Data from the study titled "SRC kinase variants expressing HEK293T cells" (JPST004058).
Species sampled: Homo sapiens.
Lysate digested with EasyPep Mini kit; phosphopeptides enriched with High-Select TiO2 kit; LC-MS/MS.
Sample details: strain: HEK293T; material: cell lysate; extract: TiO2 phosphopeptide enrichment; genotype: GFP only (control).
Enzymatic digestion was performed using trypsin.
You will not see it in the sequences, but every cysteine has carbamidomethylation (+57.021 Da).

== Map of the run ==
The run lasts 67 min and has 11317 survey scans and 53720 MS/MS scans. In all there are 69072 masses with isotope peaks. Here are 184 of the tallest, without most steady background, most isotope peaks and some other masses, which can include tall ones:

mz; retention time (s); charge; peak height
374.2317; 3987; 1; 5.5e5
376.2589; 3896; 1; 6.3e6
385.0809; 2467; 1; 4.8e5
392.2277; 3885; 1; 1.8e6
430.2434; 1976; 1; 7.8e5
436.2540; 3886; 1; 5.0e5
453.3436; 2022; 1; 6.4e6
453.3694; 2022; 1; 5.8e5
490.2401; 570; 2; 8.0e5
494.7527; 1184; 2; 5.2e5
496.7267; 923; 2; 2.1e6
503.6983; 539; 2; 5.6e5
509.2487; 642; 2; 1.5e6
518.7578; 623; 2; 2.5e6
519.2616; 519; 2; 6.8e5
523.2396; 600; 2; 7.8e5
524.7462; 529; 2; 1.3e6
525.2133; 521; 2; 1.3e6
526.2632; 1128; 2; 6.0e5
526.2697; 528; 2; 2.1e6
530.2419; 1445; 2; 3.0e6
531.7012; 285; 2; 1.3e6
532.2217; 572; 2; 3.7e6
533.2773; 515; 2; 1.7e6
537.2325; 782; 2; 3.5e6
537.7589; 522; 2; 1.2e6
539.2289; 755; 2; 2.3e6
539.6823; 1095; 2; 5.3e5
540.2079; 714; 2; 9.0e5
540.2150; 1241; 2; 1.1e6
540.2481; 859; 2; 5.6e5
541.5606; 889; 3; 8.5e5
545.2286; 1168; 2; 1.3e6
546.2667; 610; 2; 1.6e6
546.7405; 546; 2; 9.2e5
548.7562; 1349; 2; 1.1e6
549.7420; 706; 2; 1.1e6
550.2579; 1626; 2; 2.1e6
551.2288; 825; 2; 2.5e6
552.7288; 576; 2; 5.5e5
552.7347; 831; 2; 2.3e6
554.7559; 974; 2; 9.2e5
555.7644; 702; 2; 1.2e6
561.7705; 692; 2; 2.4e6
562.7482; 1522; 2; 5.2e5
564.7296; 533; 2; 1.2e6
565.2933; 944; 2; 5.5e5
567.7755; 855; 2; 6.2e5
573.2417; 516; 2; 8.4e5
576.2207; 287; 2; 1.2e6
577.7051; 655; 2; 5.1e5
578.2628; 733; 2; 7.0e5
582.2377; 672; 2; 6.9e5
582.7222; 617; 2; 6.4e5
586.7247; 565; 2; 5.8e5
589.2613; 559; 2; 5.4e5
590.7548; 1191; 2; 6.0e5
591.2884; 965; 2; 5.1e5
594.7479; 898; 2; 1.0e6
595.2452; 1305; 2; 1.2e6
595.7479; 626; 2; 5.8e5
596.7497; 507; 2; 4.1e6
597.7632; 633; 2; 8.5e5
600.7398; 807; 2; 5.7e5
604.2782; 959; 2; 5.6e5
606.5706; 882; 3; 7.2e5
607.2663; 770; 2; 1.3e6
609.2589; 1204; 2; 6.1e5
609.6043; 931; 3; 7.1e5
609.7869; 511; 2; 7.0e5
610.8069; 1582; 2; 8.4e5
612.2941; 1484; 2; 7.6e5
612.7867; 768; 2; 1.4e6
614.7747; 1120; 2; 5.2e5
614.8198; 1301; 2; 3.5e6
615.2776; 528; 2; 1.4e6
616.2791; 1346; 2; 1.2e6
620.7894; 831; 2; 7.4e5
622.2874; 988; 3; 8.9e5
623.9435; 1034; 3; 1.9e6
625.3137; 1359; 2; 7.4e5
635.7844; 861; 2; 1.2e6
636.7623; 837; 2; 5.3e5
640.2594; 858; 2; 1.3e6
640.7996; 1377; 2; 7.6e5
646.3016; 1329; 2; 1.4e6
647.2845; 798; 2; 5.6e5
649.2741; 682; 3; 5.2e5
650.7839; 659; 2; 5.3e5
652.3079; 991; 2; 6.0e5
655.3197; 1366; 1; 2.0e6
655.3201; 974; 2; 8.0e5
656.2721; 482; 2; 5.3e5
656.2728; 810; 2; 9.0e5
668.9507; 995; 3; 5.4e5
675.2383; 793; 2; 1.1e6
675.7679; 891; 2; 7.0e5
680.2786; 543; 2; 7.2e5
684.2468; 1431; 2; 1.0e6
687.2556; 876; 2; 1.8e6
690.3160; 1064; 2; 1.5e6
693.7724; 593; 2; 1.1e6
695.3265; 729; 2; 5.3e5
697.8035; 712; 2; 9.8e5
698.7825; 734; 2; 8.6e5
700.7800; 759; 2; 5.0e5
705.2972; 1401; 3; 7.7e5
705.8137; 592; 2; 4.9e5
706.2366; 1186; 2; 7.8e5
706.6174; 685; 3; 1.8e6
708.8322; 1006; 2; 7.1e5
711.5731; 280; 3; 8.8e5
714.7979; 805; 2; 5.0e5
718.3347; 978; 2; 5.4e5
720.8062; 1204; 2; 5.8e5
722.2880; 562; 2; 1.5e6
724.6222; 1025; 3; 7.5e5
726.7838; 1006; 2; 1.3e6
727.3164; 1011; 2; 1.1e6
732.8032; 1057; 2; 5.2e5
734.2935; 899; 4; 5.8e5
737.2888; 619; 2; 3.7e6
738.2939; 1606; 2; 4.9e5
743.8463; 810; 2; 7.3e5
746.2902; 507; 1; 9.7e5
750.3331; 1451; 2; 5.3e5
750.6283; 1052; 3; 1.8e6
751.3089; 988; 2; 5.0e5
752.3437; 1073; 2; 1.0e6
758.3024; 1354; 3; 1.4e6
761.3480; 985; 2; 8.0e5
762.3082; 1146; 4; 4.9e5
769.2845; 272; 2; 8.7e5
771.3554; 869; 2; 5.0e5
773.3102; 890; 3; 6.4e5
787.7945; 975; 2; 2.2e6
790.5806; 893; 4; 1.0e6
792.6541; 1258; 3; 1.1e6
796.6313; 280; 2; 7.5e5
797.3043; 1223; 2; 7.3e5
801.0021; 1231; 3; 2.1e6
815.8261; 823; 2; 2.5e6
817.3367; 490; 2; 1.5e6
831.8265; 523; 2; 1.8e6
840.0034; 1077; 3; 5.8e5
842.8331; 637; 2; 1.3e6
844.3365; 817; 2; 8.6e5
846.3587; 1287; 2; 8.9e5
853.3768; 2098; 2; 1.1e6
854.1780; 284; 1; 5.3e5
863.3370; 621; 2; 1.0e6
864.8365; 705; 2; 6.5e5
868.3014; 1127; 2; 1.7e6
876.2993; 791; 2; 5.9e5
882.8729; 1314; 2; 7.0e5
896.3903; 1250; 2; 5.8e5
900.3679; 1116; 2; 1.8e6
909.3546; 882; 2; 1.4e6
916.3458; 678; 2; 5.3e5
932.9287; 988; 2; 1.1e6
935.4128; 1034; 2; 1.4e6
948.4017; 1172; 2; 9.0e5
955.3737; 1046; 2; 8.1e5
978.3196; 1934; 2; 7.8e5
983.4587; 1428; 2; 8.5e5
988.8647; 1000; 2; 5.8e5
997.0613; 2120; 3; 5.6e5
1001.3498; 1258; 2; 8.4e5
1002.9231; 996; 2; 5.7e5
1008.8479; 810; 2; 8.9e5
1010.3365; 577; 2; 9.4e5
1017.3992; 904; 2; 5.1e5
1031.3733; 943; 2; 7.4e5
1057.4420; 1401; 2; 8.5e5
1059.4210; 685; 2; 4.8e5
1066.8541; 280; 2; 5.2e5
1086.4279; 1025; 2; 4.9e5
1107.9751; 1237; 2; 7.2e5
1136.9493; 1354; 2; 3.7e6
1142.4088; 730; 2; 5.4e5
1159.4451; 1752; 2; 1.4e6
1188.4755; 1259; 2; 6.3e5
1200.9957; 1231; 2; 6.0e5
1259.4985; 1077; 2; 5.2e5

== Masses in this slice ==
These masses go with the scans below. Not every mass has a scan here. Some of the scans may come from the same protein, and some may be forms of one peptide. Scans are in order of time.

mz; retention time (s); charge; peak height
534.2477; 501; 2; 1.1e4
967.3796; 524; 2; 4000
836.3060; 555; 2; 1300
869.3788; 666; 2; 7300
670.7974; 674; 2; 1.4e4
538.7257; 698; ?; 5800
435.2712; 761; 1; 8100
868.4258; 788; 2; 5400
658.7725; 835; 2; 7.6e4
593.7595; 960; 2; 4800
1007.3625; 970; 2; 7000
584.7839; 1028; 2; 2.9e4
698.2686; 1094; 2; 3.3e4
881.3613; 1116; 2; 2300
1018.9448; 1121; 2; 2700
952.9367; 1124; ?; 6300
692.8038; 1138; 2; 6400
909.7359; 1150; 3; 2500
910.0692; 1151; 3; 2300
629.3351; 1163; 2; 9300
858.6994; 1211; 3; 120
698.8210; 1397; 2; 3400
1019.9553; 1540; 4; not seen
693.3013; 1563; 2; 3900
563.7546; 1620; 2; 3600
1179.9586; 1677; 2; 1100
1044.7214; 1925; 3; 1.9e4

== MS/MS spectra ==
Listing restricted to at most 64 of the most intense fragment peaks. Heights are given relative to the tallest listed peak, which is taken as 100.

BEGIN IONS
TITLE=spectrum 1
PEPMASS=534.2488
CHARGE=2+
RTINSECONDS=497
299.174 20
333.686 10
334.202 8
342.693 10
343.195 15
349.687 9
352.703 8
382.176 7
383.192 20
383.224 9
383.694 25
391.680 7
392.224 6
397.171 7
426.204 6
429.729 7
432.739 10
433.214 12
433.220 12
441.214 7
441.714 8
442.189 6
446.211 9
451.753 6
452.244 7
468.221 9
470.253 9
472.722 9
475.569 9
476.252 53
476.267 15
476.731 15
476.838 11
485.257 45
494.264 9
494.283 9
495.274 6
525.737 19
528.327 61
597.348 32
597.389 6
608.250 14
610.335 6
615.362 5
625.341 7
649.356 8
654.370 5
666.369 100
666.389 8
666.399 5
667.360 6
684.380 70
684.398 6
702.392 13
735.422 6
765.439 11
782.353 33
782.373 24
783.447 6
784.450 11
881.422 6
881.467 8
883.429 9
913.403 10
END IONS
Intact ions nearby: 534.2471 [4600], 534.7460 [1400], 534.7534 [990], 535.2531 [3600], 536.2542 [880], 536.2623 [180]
Peak assignments: {"y4": 528.327, "y6 +SS(ph)": 782.353, "y6++": 391.680, "y7 +V": 881.422, "y7++": 441.214, "y8++ +A": 476.731, "y5-H3PO4": 597.348, "y5-H3PO4++": 299.174, "y6-H3PO4": 684.380, "y6-H3PO4++": 342.693, "y7-H3PO4": 783.447, "y7-H3PO4++": 392.224, "y8-NH3++": 468.221, "b5-H3PO4": 442.189, "precursor-H3PO4++": 485.257, "precursor-NH3++": 525.737}
ID: DAVSS(ph)PQKR
Conf.: 95%
Protein: RNA polymerase II elongation factor ELL2 (ELL2, O00472)

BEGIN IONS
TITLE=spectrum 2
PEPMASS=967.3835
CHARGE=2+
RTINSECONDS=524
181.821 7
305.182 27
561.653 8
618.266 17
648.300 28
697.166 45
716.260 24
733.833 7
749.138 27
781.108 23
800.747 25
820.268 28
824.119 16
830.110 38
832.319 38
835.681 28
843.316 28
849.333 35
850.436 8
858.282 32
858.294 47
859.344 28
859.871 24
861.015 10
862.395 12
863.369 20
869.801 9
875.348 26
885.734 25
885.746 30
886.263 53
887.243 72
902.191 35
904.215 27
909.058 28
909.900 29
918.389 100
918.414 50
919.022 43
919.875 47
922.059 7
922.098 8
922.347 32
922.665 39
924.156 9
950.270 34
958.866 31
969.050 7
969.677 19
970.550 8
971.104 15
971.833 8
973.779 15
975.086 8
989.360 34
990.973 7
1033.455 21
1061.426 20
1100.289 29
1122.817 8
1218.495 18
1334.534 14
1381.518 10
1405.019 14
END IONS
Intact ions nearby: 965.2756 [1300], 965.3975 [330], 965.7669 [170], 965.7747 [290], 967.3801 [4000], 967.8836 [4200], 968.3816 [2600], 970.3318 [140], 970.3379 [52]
Peak assignments: {"y3 +TGK": 305.182, "y6 +DS(ph)E": 716.260, "y14++": 859.344, "b8": 989.360, "b10 +KT": 1218.495, "y6-H3PO4": 618.266, "precursor-H3PO4++": 918.389, "precursor-NH3++": 958.866}
ID: SERPCDEDKTDS(ph)ETGK
Conf.: 75%
Lower-ranked matches: SERPCDEDKT(ph)DSETGK (confidence 10%)
Protein: Zinc finger protein 280C (ZNF280C, Q8ND82)

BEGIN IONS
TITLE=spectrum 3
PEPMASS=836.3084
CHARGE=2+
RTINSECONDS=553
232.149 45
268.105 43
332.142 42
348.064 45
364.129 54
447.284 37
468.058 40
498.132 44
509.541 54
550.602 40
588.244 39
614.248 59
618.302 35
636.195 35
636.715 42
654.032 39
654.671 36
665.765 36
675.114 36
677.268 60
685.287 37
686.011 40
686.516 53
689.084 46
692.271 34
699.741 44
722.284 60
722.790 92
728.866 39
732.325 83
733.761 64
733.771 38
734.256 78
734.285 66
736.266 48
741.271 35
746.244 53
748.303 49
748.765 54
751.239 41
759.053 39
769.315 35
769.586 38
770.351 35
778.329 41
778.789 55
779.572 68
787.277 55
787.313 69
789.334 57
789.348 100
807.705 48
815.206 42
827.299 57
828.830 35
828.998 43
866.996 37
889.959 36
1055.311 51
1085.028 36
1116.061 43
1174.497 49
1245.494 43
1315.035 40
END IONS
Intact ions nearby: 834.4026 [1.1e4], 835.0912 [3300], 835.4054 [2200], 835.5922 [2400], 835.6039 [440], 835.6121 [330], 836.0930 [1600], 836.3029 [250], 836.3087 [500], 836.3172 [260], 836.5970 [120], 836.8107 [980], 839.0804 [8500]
Peak assignments: no assignments
ID: no confident match

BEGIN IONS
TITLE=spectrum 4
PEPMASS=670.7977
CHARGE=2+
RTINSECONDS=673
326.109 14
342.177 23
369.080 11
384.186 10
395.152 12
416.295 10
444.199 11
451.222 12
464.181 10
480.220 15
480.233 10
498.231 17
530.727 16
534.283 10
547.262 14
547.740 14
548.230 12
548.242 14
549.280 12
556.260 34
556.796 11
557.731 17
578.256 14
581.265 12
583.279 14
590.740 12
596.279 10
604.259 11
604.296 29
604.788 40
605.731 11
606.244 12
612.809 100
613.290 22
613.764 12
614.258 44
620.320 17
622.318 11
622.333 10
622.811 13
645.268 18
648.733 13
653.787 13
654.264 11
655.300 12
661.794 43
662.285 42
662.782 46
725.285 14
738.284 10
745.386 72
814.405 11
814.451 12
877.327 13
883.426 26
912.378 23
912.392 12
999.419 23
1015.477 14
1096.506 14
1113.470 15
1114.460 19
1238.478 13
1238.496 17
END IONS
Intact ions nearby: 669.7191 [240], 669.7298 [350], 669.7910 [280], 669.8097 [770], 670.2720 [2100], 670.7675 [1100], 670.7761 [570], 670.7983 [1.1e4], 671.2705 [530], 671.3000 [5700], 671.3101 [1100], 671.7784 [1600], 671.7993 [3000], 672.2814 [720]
Peak assignments: {"y6": 534.283, "y8 +PN": 745.386, "y9 +S(ph)": 912.378, "y10 +S": 999.419, "y11 +N": 1113.470, "y12++ +N": 614.258, "b3 +LNN": 342.177, "y9-H3PO4": 814.405, "y10-H3PO4++": 451.222, "y11-H3PO4": 1015.477, "y11-H2O++": 548.230, "y12-NH3++": 605.731, "b5-H3PO4": 498.231, "b12-H3PO4": 1096.506, "precursor-H2O++": 661.794, "precursor-NH3++": 662.285, "int NSS(ph)": 369.080, "precursor-NH3++ isotope": 662.782}
ID: LNNSS(ph)PNSSGGVK
Conf.: 98%
Protein: RNA polymerase II elongation factor ELL2 (ELL2, O00472)

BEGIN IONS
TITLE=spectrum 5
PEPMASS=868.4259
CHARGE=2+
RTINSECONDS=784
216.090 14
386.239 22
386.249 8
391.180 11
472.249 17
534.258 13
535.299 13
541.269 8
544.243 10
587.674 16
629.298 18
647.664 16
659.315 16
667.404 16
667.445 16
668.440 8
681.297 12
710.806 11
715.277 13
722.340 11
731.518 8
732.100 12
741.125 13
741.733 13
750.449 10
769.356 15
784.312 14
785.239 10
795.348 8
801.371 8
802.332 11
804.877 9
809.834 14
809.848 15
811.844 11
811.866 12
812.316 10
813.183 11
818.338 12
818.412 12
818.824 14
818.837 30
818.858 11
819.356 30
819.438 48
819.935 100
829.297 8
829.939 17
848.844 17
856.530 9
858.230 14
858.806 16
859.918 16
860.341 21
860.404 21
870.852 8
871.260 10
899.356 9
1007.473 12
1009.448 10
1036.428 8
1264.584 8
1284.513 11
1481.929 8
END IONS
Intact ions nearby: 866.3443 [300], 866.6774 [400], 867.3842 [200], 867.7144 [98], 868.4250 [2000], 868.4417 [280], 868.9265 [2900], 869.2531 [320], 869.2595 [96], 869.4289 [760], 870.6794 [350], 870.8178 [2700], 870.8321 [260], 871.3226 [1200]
Peak assignments: {"y4": 472.249, "b3 +KKE": 386.239, "b6 +PAI": 667.404, "b11": 1264.584, "y5-H3PO4": 541.269, "b7-H2O": 750.449, "precursor-H3PO4++": 819.438, "precursor-NH3++": 859.918}
ID: KKEPAITSQNS(ph)PEAR
Conf.: 45%
Lower-ranked matches: KKEPAITS(ph)QNSPEAR (confidence 30%); KKEPAIT(ph)SQNSPEAR (confidence 15%)
Protein: Transcription elongation factor A protein 1 (TCEA1, P23193)

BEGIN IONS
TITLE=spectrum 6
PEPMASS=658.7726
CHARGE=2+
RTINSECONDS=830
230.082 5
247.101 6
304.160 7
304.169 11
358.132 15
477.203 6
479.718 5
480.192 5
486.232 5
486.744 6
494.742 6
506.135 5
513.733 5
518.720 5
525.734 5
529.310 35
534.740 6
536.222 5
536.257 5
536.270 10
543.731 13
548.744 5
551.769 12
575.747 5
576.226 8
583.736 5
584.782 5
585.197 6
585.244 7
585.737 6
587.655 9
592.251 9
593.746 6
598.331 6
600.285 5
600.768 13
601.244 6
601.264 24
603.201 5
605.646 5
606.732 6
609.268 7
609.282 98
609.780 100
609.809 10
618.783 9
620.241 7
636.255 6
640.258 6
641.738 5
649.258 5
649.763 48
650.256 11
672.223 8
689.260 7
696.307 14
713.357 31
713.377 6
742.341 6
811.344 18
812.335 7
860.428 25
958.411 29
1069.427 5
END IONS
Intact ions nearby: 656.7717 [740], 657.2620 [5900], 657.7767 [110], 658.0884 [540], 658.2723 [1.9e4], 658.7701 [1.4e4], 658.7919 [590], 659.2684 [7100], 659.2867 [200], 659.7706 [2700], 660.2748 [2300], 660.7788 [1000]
Peak assignments: no assignments
ID: unknown

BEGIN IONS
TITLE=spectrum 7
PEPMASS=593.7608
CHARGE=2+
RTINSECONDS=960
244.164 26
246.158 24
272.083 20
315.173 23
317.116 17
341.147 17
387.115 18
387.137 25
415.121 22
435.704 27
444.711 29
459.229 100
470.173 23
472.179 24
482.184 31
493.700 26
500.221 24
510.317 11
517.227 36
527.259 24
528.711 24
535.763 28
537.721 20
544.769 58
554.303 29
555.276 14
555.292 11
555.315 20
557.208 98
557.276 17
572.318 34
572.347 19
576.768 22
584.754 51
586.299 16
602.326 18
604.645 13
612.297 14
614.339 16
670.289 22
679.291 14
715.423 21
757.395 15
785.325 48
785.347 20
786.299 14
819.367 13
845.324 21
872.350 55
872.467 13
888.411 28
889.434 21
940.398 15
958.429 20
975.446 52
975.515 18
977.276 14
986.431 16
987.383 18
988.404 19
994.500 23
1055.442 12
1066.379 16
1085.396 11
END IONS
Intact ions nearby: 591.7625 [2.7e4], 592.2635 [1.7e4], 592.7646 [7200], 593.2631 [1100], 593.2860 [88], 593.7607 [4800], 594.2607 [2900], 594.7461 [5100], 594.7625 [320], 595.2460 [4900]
Peak assignments: {"y2 +AR": 246.158, "y4 +GS(ph)": 470.173, "y5 +S": 557.208, "y6 +L": 670.289, "y7 +D": 785.325, "y8 +S": 872.350, "y9++ +N": 493.700, "b5": 517.227, "y3-H3PO4": 315.173, "y5-H3PO4": 459.229, "y6-H3PO4": 572.318, "y9-H3PO4": 888.411, "y9-H3PO4++": 444.711, "y10-H3PO4": 975.446, "y10-NH3++": 528.711, "b6-H2O": 612.297, "precursor-H3PO4++": 544.769, "precursor-H2O++": 584.754}
ID: ISNSDLSGS(ph)AR
Conf.: 95%
Protein: Homeobox protein cut-like 1 (CUX1, P39880)

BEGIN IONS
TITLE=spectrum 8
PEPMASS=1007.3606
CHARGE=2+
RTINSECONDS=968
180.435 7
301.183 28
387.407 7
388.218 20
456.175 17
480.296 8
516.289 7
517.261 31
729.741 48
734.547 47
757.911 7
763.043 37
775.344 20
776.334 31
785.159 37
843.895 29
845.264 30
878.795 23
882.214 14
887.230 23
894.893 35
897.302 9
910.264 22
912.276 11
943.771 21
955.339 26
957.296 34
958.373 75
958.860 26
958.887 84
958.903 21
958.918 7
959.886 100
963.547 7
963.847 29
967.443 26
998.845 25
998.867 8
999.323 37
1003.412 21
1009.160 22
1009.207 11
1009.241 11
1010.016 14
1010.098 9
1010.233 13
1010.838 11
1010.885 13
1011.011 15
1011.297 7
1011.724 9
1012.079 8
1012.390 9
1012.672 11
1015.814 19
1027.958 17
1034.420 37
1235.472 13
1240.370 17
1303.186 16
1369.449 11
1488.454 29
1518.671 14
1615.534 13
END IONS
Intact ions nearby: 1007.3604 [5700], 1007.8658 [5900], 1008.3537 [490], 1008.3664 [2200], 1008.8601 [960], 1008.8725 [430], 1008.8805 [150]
Peak assignments: {"y3 +PGK": 301.183, "y4 +S": 388.218, "y5 +E": 517.261, "y7 +EE": 775.344, "b14-H3PO4": 1615.534, "b15-NH3++": 897.302, "precursor-H3PO4++": 958.373, "precursor-NH3++": 998.845}
ID: S(ph)RS(ph)TCGDSEVEEESPGK
Conf.: 30%
Lower-ranked matches: S(ph)RSTCGDS(ph)EVEEESPGK (confidence 30%); S(ph)RST(ph)CGDSEVEEESPGK (confidence 25%)
Protein: Bromodomain-containing protein 1 (BRD1, O95696)

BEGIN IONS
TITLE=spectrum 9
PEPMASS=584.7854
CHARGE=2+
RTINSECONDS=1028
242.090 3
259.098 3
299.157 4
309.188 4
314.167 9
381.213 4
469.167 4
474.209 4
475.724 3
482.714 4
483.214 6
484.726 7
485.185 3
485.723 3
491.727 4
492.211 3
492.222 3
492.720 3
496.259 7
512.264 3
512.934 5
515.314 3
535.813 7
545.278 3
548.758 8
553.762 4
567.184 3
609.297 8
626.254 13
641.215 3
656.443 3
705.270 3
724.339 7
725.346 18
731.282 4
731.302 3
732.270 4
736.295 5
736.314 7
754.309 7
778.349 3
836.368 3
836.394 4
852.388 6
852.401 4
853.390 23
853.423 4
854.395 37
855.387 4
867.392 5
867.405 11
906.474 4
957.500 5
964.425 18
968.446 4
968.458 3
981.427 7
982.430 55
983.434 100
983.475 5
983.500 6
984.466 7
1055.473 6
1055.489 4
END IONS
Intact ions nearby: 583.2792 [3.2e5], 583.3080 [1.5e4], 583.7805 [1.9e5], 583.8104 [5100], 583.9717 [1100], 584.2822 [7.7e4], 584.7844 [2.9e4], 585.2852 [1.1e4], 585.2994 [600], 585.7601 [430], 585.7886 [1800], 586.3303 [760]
Peak assignments: {"y5": 626.254, "y6 +Q": 754.309, "y7 +I": 867.392, "y8 +T": 968.446, "y8++": 484.726, "y9 +S": 1055.473, "y6-H2O": 736.295, "y8-H2O++": 475.724, "y9-H3PO4": 957.500}
ID: LSTIQNS(ph)PTK
Conf.: 70%
Lower-ranked matches: LSTIQNSPT(ph)K (confidence 15%)
Protein: Protein SLX4IP (SLX4IP, Q5VYV7)
Probably mixed in: AIEENNNFSK, 2+, precursor 583.28. Ions: y3 381.213, y5 609.297, y7 852.388, y8 981.427

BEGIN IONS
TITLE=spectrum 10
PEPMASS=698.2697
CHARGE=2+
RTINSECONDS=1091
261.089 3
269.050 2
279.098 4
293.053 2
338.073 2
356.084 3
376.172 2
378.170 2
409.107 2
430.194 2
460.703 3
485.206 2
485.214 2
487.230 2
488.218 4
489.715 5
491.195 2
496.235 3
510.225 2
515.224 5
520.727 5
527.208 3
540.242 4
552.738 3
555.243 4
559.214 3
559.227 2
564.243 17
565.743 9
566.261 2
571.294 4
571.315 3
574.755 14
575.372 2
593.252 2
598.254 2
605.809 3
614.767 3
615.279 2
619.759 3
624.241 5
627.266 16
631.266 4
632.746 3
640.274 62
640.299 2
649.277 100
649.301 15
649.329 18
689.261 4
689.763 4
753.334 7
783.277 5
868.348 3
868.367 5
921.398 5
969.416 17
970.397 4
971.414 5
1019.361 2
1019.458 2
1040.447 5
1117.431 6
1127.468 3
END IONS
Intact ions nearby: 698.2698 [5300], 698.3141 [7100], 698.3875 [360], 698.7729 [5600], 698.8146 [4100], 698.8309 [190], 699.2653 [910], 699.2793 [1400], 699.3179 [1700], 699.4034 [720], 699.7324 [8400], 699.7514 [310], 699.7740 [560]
Peak assignments: {"y2 +EM": 279.098, "y3 +V": 378.170, "y4 +H": 515.224, "y6 +TH": 753.334, "y7 +D": 868.367, "y8 +T": 969.416, "y8++": 485.206, "y9 +A": 1040.447, "y9++": 520.727, "y10 +S": 1127.468, "y10++": 564.243, "y11++ +T": 614.767, "b2 +S(ph)T": 269.050, "b3 +S": 356.084, "b10": 1117.431, "b10++": 559.214, "y2-H2O": 261.089, "y10-H2O++": 555.243, "b3-H2O": 338.073, "b4-H2O": 409.107, "b5-H3PO4": 430.194, "b9-H3PO4++": 460.703, "b10-H3PO4": 1019.458, "b10-H3PO4++": 510.225, "b11-H3PO4++": 574.755, "precursor-H3PO4++": 649.277, "precursor-H2O++": 689.261, "precursor-NH3++": 689.763, "int THH": 376.172}
ID: S(ph)TSATDTHHVEM
Conf.: 95%
Protein: Branched-chain alpha-ketoacid dehydrogenase kinase (BCKDK, O14874)

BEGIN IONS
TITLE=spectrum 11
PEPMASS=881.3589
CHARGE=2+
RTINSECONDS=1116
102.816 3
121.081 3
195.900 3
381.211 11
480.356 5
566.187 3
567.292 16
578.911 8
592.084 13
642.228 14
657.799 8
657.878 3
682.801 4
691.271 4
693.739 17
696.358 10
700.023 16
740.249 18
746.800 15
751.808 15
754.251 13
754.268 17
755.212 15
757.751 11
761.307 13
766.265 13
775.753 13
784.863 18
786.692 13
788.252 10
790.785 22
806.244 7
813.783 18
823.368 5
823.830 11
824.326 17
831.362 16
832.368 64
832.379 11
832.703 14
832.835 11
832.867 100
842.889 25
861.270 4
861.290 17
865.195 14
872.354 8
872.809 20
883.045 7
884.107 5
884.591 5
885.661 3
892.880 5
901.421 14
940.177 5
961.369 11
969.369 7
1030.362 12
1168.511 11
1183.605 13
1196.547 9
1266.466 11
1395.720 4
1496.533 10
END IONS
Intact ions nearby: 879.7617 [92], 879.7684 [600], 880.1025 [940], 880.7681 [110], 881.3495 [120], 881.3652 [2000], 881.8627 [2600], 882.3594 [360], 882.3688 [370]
Peak assignments: no assignments
ID: not identified

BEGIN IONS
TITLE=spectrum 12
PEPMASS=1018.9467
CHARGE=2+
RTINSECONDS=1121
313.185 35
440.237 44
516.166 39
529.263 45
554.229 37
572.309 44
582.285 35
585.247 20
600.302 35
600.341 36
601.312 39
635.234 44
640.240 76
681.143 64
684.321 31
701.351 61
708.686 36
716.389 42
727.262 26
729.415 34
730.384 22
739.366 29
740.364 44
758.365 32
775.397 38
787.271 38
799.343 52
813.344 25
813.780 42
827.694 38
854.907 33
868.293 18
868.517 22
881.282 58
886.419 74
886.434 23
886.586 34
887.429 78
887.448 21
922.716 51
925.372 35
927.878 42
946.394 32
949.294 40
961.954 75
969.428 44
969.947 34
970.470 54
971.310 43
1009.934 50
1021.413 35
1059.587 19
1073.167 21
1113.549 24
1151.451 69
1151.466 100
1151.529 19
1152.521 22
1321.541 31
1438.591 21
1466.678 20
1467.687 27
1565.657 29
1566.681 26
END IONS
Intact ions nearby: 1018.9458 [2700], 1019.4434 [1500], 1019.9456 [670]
Peak assignments: {"y5": 640.240, "y6 +S": 727.262, "y8 +PT": 925.372, "y10 +PE": 1151.466, "b3 +ALQ": 313.185, "b5 +ES": 529.263, "b6 +A": 600.302, "b7 +T": 701.351, "b8 +G": 758.365, "b9 +Q": 886.434, "b6-H2O": 582.285, "b7-NH3": 684.321, "b8-H2O": 740.364, "b15-H3PO4": 1466.678, "a6": 572.309, "precursor-H3PO4++": 969.947, "precursor-H2O++": 1009.934, "b15-H3PO4 isotope": 1467.687}
ID: ALQESATGQPEPTSS(ph)PDNK
Conf.: 70%
Lower-ranked matches: ALQESATGQPEPTS(ph)SPDNK (confidence 25%)
Protein: Zinc finger homeobox protein 3 (ZFHX3, Q15911)

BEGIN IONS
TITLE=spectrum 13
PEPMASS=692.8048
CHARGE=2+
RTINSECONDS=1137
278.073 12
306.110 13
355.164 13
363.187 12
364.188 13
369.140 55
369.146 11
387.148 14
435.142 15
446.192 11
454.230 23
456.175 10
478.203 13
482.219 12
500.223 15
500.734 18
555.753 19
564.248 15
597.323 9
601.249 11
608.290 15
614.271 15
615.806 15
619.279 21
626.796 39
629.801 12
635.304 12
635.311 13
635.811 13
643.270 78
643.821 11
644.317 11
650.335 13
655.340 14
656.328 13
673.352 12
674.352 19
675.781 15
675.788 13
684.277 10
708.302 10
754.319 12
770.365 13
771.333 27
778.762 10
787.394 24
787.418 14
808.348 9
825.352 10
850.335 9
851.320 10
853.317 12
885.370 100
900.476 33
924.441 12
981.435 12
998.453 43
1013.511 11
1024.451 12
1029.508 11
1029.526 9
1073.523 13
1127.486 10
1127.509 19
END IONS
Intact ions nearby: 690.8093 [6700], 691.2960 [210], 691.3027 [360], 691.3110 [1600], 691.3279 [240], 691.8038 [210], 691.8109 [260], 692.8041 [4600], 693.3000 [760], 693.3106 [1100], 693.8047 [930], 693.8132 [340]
Peak assignments: {"y3 +SEK": 363.187, "y5 +S(ph)I": 643.270, "y6 +Q": 771.333, "y7 +N": 885.370, "y8 +L": 998.453, "y9 +E": 1127.509, "y9++": 564.248, "b3 +EQE": 387.148, "b5 +LN": 614.271, "y6-H3PO4": 673.352, "y7-H3PO4": 787.394, "y8-H3PO4": 900.476, "y8-NH3": 981.435, "y9-H3PO4": 1029.526, "y10-H2O++": 619.279, "b3-H2O": 369.140, "b4-H2O": 482.219, "b8-H3PO4": 924.441, "precursor-H3PO4++": 643.821, "precursor-NH3++": 684.277, "precursor-H3PO4++ isotope": 644.317}
ID: EQELNQS(ph)ISEK
Conf.: 85%
Lower-ranked matches: EQELNQSIS(ph)EK (confidence 15%)
Protein: Thyroid receptor-interacting protein 11 (TRIP11, Q15643)

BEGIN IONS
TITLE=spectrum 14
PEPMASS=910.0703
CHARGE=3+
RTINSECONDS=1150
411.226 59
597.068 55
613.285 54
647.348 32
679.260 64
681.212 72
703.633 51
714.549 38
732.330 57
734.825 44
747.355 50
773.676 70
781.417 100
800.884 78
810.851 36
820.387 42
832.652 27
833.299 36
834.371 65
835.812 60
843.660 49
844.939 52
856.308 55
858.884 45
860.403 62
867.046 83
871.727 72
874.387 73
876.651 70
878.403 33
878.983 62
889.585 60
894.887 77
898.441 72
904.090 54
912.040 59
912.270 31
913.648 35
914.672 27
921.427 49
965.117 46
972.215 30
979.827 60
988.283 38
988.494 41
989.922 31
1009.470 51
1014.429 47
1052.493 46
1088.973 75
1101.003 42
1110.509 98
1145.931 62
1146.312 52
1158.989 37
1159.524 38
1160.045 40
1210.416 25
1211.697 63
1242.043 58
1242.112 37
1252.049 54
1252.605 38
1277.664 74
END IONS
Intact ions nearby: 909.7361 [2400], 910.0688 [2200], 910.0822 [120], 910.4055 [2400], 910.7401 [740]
Peak assignments: {"y8": 820.387, "y9 +T": 921.427, "y14++": 747.355, "y16++ +PE": 860.403, "y21++": 1158.989, "y23+++ +AI": 834.371, "b4": 411.226, "y23-H2O++": 1242.043, "b16-H2O++": 894.887}
ID: EPAITSQNS(ph)PEAREESTSSGNVSNR isolated at M+1
Conf.: 40%
Lower-ranked matches: EPAITS(ph)QNSPEAREESTSSGNVSNR isolated at M+1 (confidence 5%)
Protein: Transcription elongation factor A protein 1 (TCEA1, P23193), if the peptide is right

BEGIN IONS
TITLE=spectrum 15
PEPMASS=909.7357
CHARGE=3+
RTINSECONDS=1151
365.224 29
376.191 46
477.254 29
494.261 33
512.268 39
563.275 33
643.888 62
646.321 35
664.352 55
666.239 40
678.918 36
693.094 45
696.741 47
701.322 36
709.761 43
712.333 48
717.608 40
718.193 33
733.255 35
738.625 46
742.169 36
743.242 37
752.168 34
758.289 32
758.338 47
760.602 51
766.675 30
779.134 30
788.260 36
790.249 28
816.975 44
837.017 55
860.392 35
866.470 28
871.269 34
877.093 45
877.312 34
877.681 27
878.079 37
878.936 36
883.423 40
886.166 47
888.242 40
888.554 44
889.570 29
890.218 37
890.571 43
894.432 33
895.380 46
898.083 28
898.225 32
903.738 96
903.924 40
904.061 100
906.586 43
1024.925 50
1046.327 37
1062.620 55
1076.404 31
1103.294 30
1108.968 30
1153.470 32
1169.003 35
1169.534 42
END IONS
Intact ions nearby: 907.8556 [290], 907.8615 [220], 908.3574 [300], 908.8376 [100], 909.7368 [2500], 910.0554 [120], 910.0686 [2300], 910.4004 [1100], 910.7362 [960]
Peak assignments: {"y3 +SNR": 376.191, "y6 +GNV": 646.321, "y16++": 860.392, "b5": 512.268, "b5-H2O": 494.261, "b16-NH3++": 895.380, "precursor-H2O+++": 903.738, "precursor-NH3+++": 904.061}
ID: EPAITSQNS(ph)PEAREESTSSGNVSNR
Conf.: 40%
Lower-ranked matches: EPAITS(ph)QNSPEAREESTSSGNVSNR (confidence 10%)
Protein: Transcription elongation factor A protein 1 (TCEA1, P23193), if the peptide is right

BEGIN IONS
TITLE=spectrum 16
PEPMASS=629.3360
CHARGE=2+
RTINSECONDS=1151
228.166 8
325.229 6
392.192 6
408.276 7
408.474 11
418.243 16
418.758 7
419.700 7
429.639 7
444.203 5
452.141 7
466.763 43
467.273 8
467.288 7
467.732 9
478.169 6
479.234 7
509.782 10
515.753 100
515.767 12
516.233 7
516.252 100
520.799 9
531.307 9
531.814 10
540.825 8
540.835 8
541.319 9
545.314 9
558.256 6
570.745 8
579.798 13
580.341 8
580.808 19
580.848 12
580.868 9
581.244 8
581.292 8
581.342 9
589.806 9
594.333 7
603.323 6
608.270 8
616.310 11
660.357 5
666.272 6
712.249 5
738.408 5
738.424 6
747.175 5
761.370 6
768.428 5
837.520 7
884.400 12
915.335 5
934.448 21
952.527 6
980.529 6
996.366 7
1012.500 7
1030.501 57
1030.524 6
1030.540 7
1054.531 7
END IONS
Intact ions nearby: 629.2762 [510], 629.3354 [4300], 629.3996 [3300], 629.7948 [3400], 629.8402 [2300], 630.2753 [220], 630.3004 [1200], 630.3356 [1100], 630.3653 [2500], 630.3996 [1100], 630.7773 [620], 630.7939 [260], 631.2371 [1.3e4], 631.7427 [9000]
Peak assignments: {"y9": 1030.501, "y9++": 515.753, "y10++ +K": 579.798, "b2 +VK": 228.166, "b3 +P": 325.229, "y7-H3PO4": 738.408, "y8-H3PO4++": 418.243, "y9-H2O": 1012.500, "y9-H3PO4++": 466.763, "precursor-H3PO4++": 580.341, "y9++ isotope": 516.252, "precursor-H3PO4++ isotope": 580.848}
ID: VKPPPQIS(ph)PSK
Conf.: 50%
Lower-ranked matches: VKPPPQISPS(ph)K (confidence 40%)
Protein: BCAS3 microtubule associated cell migration factor (BCAS3, Q9H6U6)

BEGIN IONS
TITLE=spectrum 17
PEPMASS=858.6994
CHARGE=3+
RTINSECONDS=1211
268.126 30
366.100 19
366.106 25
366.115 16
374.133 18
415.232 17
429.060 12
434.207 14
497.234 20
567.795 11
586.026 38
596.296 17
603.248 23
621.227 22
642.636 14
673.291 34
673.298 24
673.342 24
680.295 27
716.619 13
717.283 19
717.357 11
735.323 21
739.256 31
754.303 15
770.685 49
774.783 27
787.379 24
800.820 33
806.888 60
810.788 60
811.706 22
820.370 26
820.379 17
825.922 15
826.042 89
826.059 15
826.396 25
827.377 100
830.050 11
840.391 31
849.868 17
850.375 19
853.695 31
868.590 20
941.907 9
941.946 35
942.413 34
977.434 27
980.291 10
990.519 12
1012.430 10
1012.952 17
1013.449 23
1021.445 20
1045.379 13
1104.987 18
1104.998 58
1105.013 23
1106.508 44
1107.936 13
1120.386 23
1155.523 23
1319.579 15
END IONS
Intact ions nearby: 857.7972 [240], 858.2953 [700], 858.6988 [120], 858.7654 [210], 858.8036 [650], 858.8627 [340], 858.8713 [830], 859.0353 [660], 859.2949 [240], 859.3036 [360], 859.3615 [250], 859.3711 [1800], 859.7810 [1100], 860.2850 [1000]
Peak assignments: {"y7": 820.379, "y18++": 941.907, "y19++ +A": 977.434, "y20++ +A": 1012.952, "y22++ +PS": 1104.998, "y23++ +T": 1155.523, "y23+++": 770.685, "b3 +S(ph)PT": 366.106, "b6 +PSA": 621.227, "b3-H3PO4": 268.126, "b12-H3PO4": 1013.449, "precursor-H3PO4+++": 826.042}
ID: S(ph)PTPSAASSSASNSELEAGSEEDRK
Conf.: 85%
Protein: Protein phosphatase Slingshot homolog 1 (SSH1, Q8WYL5)

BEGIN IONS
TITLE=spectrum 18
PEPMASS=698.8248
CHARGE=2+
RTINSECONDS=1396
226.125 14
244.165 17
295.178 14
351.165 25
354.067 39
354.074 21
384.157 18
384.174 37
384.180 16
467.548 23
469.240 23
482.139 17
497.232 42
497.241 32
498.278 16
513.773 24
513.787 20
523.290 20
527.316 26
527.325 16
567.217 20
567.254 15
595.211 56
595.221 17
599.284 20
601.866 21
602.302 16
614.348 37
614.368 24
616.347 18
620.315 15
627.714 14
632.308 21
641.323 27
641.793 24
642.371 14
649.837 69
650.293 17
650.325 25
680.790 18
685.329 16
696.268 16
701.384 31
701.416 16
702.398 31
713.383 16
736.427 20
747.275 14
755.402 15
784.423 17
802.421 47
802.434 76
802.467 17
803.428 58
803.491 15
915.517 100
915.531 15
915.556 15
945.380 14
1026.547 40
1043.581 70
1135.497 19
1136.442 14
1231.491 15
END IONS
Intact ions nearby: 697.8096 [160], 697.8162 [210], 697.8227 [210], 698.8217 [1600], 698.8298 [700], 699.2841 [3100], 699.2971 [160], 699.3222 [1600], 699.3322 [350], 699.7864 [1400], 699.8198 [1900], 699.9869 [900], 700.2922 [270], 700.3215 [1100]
Peak assignments: {"y2 +PK": 244.165, "y5 +PVS": 527.316, "y6 +S": 614.348, "y7 +S": 701.384, "y8 +T": 802.434, "y9 +I": 915.517, "y10 +Q": 1043.581, "b3 +S(ph)GE": 354.067, "b5 +QI": 595.211, "b6 +T": 696.268, "y8-H2O": 784.423, "y10-NH3": 1026.547, "y10-NH3++": 513.773, "b4-H3PO4": 384.157, "b5-H3PO4": 497.232, "b7-H3PO4": 685.329, "b11-NH3": 1136.442, "a5": 567.217, "precursor-H3PO4++": 649.837}
ID: S(ph)GEQITSSPVSPK
Conf.: 99%
Protein: Inositol hexakisphosphate and diphosphoinositol-pentakisphosphate kinase 2 (PPIP5K2, O43314)

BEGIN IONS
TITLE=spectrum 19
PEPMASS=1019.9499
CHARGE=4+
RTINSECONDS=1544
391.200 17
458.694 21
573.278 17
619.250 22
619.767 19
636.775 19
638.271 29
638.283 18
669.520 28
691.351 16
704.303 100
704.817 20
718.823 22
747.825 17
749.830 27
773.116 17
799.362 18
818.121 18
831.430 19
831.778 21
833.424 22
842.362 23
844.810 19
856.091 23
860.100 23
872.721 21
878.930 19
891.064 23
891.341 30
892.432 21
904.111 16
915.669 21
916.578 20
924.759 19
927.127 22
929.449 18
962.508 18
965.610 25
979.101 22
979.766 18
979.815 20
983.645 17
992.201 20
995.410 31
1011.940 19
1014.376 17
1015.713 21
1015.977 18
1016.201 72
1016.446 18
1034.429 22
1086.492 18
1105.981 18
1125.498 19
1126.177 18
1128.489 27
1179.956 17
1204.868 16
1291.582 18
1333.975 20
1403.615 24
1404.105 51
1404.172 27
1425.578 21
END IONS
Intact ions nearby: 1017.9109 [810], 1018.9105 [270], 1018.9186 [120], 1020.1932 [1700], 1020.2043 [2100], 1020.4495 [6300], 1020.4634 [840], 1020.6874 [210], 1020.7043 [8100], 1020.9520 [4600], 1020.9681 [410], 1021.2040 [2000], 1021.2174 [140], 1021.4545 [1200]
Peak assignments: no assignments
ID: unknown

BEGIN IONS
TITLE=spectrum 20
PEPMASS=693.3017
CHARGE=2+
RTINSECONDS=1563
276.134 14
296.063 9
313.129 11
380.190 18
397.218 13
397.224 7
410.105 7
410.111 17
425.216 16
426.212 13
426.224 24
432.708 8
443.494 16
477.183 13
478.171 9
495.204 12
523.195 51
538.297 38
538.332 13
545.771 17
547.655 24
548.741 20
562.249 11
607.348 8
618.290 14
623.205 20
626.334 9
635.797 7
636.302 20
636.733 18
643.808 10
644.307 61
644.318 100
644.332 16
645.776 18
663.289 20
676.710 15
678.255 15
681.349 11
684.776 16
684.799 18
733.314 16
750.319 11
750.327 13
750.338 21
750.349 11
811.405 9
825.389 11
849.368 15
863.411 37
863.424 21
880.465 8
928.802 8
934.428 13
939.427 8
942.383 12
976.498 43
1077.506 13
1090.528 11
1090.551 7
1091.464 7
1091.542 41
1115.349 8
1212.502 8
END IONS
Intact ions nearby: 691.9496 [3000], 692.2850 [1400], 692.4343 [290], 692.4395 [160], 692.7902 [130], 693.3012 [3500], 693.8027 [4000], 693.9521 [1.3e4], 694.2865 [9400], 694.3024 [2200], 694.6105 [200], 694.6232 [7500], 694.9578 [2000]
Peak assignments: {"y4": 562.249, "y5 +T": 663.289, "y6 +S": 750.327, "y7 +L": 863.411, "y8 +I": 976.498, "y9 +N": 1090.528, "y9++": 545.771, "b2 +S(ph)Q": 296.063, "b3 +N": 410.105, "b4 +I": 523.195, "y6-NH3": 733.314, "b4-H3PO4": 425.216, "b5-H3PO4": 538.297, "precursor-H3PO4++": 644.307, "precursor-NH3++": 684.799}
ID: S(ph)QNILSTEEER
Conf.: 99%
Protein: MFS-type transporter SLC18B1 (SLC18B1, Q6NT16)

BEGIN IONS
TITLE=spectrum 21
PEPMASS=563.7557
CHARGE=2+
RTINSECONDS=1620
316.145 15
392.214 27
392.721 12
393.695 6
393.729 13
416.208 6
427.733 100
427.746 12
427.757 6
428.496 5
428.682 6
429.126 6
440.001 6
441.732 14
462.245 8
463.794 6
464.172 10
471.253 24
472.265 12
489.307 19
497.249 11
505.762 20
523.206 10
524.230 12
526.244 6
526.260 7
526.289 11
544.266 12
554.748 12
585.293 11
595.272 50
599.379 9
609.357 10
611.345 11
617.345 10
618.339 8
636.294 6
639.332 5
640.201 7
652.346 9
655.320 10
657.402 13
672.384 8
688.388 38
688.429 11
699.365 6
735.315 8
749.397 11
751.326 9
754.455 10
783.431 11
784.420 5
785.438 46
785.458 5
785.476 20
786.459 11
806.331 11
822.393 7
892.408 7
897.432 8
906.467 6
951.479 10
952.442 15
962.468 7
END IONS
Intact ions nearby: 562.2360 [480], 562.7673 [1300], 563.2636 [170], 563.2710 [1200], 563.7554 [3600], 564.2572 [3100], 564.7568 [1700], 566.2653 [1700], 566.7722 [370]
Peak assignments: {"y5": 617.345, "y6 +A": 688.388, "y7 +P": 785.438, "y8 +S(ph)": 952.442, "y8-H3PO4++": 427.733, "y9-H3PO4++": 471.253, "precursor-H2O++": 554.748, "int PAELDL": 639.332}
ID: SSS(ph)PAELDLK
Conf.: 98%
Protein: Ral GTPase-activating protein subunit alpha-2 (RALGAPA2, Q2PPJ7)

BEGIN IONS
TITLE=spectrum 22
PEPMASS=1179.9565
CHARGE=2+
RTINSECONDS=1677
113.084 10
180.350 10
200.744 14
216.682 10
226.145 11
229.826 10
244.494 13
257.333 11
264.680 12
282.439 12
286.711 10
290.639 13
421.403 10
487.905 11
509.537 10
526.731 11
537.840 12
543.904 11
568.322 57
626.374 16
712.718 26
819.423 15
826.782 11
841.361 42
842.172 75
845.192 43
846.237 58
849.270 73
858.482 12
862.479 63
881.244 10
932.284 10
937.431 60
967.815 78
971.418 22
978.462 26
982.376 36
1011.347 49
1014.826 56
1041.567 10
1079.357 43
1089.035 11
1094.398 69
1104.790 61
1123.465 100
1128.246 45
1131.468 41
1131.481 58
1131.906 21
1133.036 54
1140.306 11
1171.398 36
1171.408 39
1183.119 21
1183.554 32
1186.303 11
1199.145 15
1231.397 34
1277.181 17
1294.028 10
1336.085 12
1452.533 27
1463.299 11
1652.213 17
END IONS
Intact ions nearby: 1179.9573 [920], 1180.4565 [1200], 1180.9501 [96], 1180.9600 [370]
Peak assignments: no assignments
ID: none found

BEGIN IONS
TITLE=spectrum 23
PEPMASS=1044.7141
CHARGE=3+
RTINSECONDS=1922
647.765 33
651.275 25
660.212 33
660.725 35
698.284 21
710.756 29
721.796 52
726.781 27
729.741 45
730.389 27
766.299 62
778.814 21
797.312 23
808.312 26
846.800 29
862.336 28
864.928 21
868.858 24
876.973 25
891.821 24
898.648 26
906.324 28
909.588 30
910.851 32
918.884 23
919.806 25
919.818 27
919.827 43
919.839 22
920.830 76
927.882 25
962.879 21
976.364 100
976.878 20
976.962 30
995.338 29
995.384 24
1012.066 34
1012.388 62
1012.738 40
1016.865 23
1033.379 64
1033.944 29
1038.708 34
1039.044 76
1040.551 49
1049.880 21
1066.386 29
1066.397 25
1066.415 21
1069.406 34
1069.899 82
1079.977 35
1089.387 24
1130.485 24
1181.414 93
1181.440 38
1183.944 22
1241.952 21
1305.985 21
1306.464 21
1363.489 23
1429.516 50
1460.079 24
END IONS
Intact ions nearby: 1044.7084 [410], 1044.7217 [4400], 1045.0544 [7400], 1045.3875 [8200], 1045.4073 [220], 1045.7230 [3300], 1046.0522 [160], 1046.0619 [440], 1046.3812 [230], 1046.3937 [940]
Peak assignments: {"y5": 651.275, "y6 +D": 766.299, "y8 +ND": 995.384, "y9 +A": 1066.397, "y10 +D": 1181.414, "y11++ +I": 647.765, "b9": 1089.387, "b11++ +DD": 660.212, "b15++": 919.827, "b16++ +I": 976.364, "b18++ +DA": 1069.406, "b20++ +ND": 1183.944, "b22++ +DE": 1305.985, "b23++ +D": 1363.489, "b14-H3PO4++": 797.312, "precursor-H3PO4+++": 1012.066, "precursor-H2O+++": 1038.708, "precursor-NH3+++": 1039.044, "b18++ isotope": 1069.899}
ID: S(ph)QLDDHPESDDEENFIDANDDEDMEK
Conf.: 80%
Lower-ranked matches: SQLDDHPES(ph)DDEENFIDANDDEDMEK (confidence 10%)
Protein: CCAAT/enhancer-binding protein zeta (CEBPZ, Q03701)

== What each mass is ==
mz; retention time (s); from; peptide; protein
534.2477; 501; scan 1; DAVSS(ph)PQKR; ELL2
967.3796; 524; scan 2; SERPCDEDKTDS(ph)ETGK (site uncertain); ZNF280C
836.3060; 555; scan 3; no label; -
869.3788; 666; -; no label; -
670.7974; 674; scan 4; LNNSS(ph)PNSSGGVK; ELL2
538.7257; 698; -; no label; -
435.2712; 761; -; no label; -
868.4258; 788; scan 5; KKEPAITSQNS(ph)PEAR (site uncertain); TCEA1
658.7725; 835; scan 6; no label; -
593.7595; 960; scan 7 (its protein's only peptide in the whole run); ISNSDLSGS(ph)AR; CUX1 (rests on one peptide)
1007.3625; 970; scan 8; S(ph)RS(ph)TCGDSEVEEESPGK (site uncertain); BRD1
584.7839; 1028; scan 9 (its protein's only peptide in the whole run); LSTIQNS(ph)PTK (site uncertain); SLX4IP (rests on one peptide)
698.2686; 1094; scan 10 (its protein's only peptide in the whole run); S(ph)TSATDTHHVEM; BCKDK (rests on one peptide)
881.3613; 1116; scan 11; no label; -
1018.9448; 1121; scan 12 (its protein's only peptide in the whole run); ALQESATGQPEPTSS(ph)PDNK (site uncertain); ZFHX3 (rests on one peptide)
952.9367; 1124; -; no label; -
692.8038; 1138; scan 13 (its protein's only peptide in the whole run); EQELNQS(ph)ISEK (site uncertain); TRIP11 (rests on one peptide)
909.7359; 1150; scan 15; EPAITSQNS(ph)PEAREESTSSGNVSNR (only a guess); TCEA1, if the peptide is right
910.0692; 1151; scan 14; EPAITSQNS(ph)PEAREESTSSGNVSNR isolated at M+1 (only a guess); TCEA1, if the peptide is right
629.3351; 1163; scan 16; VKPPPQIS(ph)PSK (site uncertain); BCAS3
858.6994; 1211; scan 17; S(ph)PTPSAASSSASNSELEAGSEEDRK; SSH1
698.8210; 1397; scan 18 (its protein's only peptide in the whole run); S(ph)GEQITSSPVSPK; PPIP5K2 (rests on one peptide)
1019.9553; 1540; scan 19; no label; -
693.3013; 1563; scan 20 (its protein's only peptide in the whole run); S(ph)QNILSTEEER; SLC18B1 (rests on one peptide)
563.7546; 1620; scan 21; SSS(ph)PAELDLK; RALGAPA2
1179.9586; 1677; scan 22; no label; -
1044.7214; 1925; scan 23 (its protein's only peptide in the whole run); S(ph)QLDDHPESDDEENFIDANDDEDMEK (site uncertain); CEBPZ (rests on one peptide)

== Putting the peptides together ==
- Scans 1 and 4: 2 peptides of RNA polymerase II elongation factor ELL2 (ELL2, O00472). These scans cover residues 312-320 and 499-511 of its 640 residues.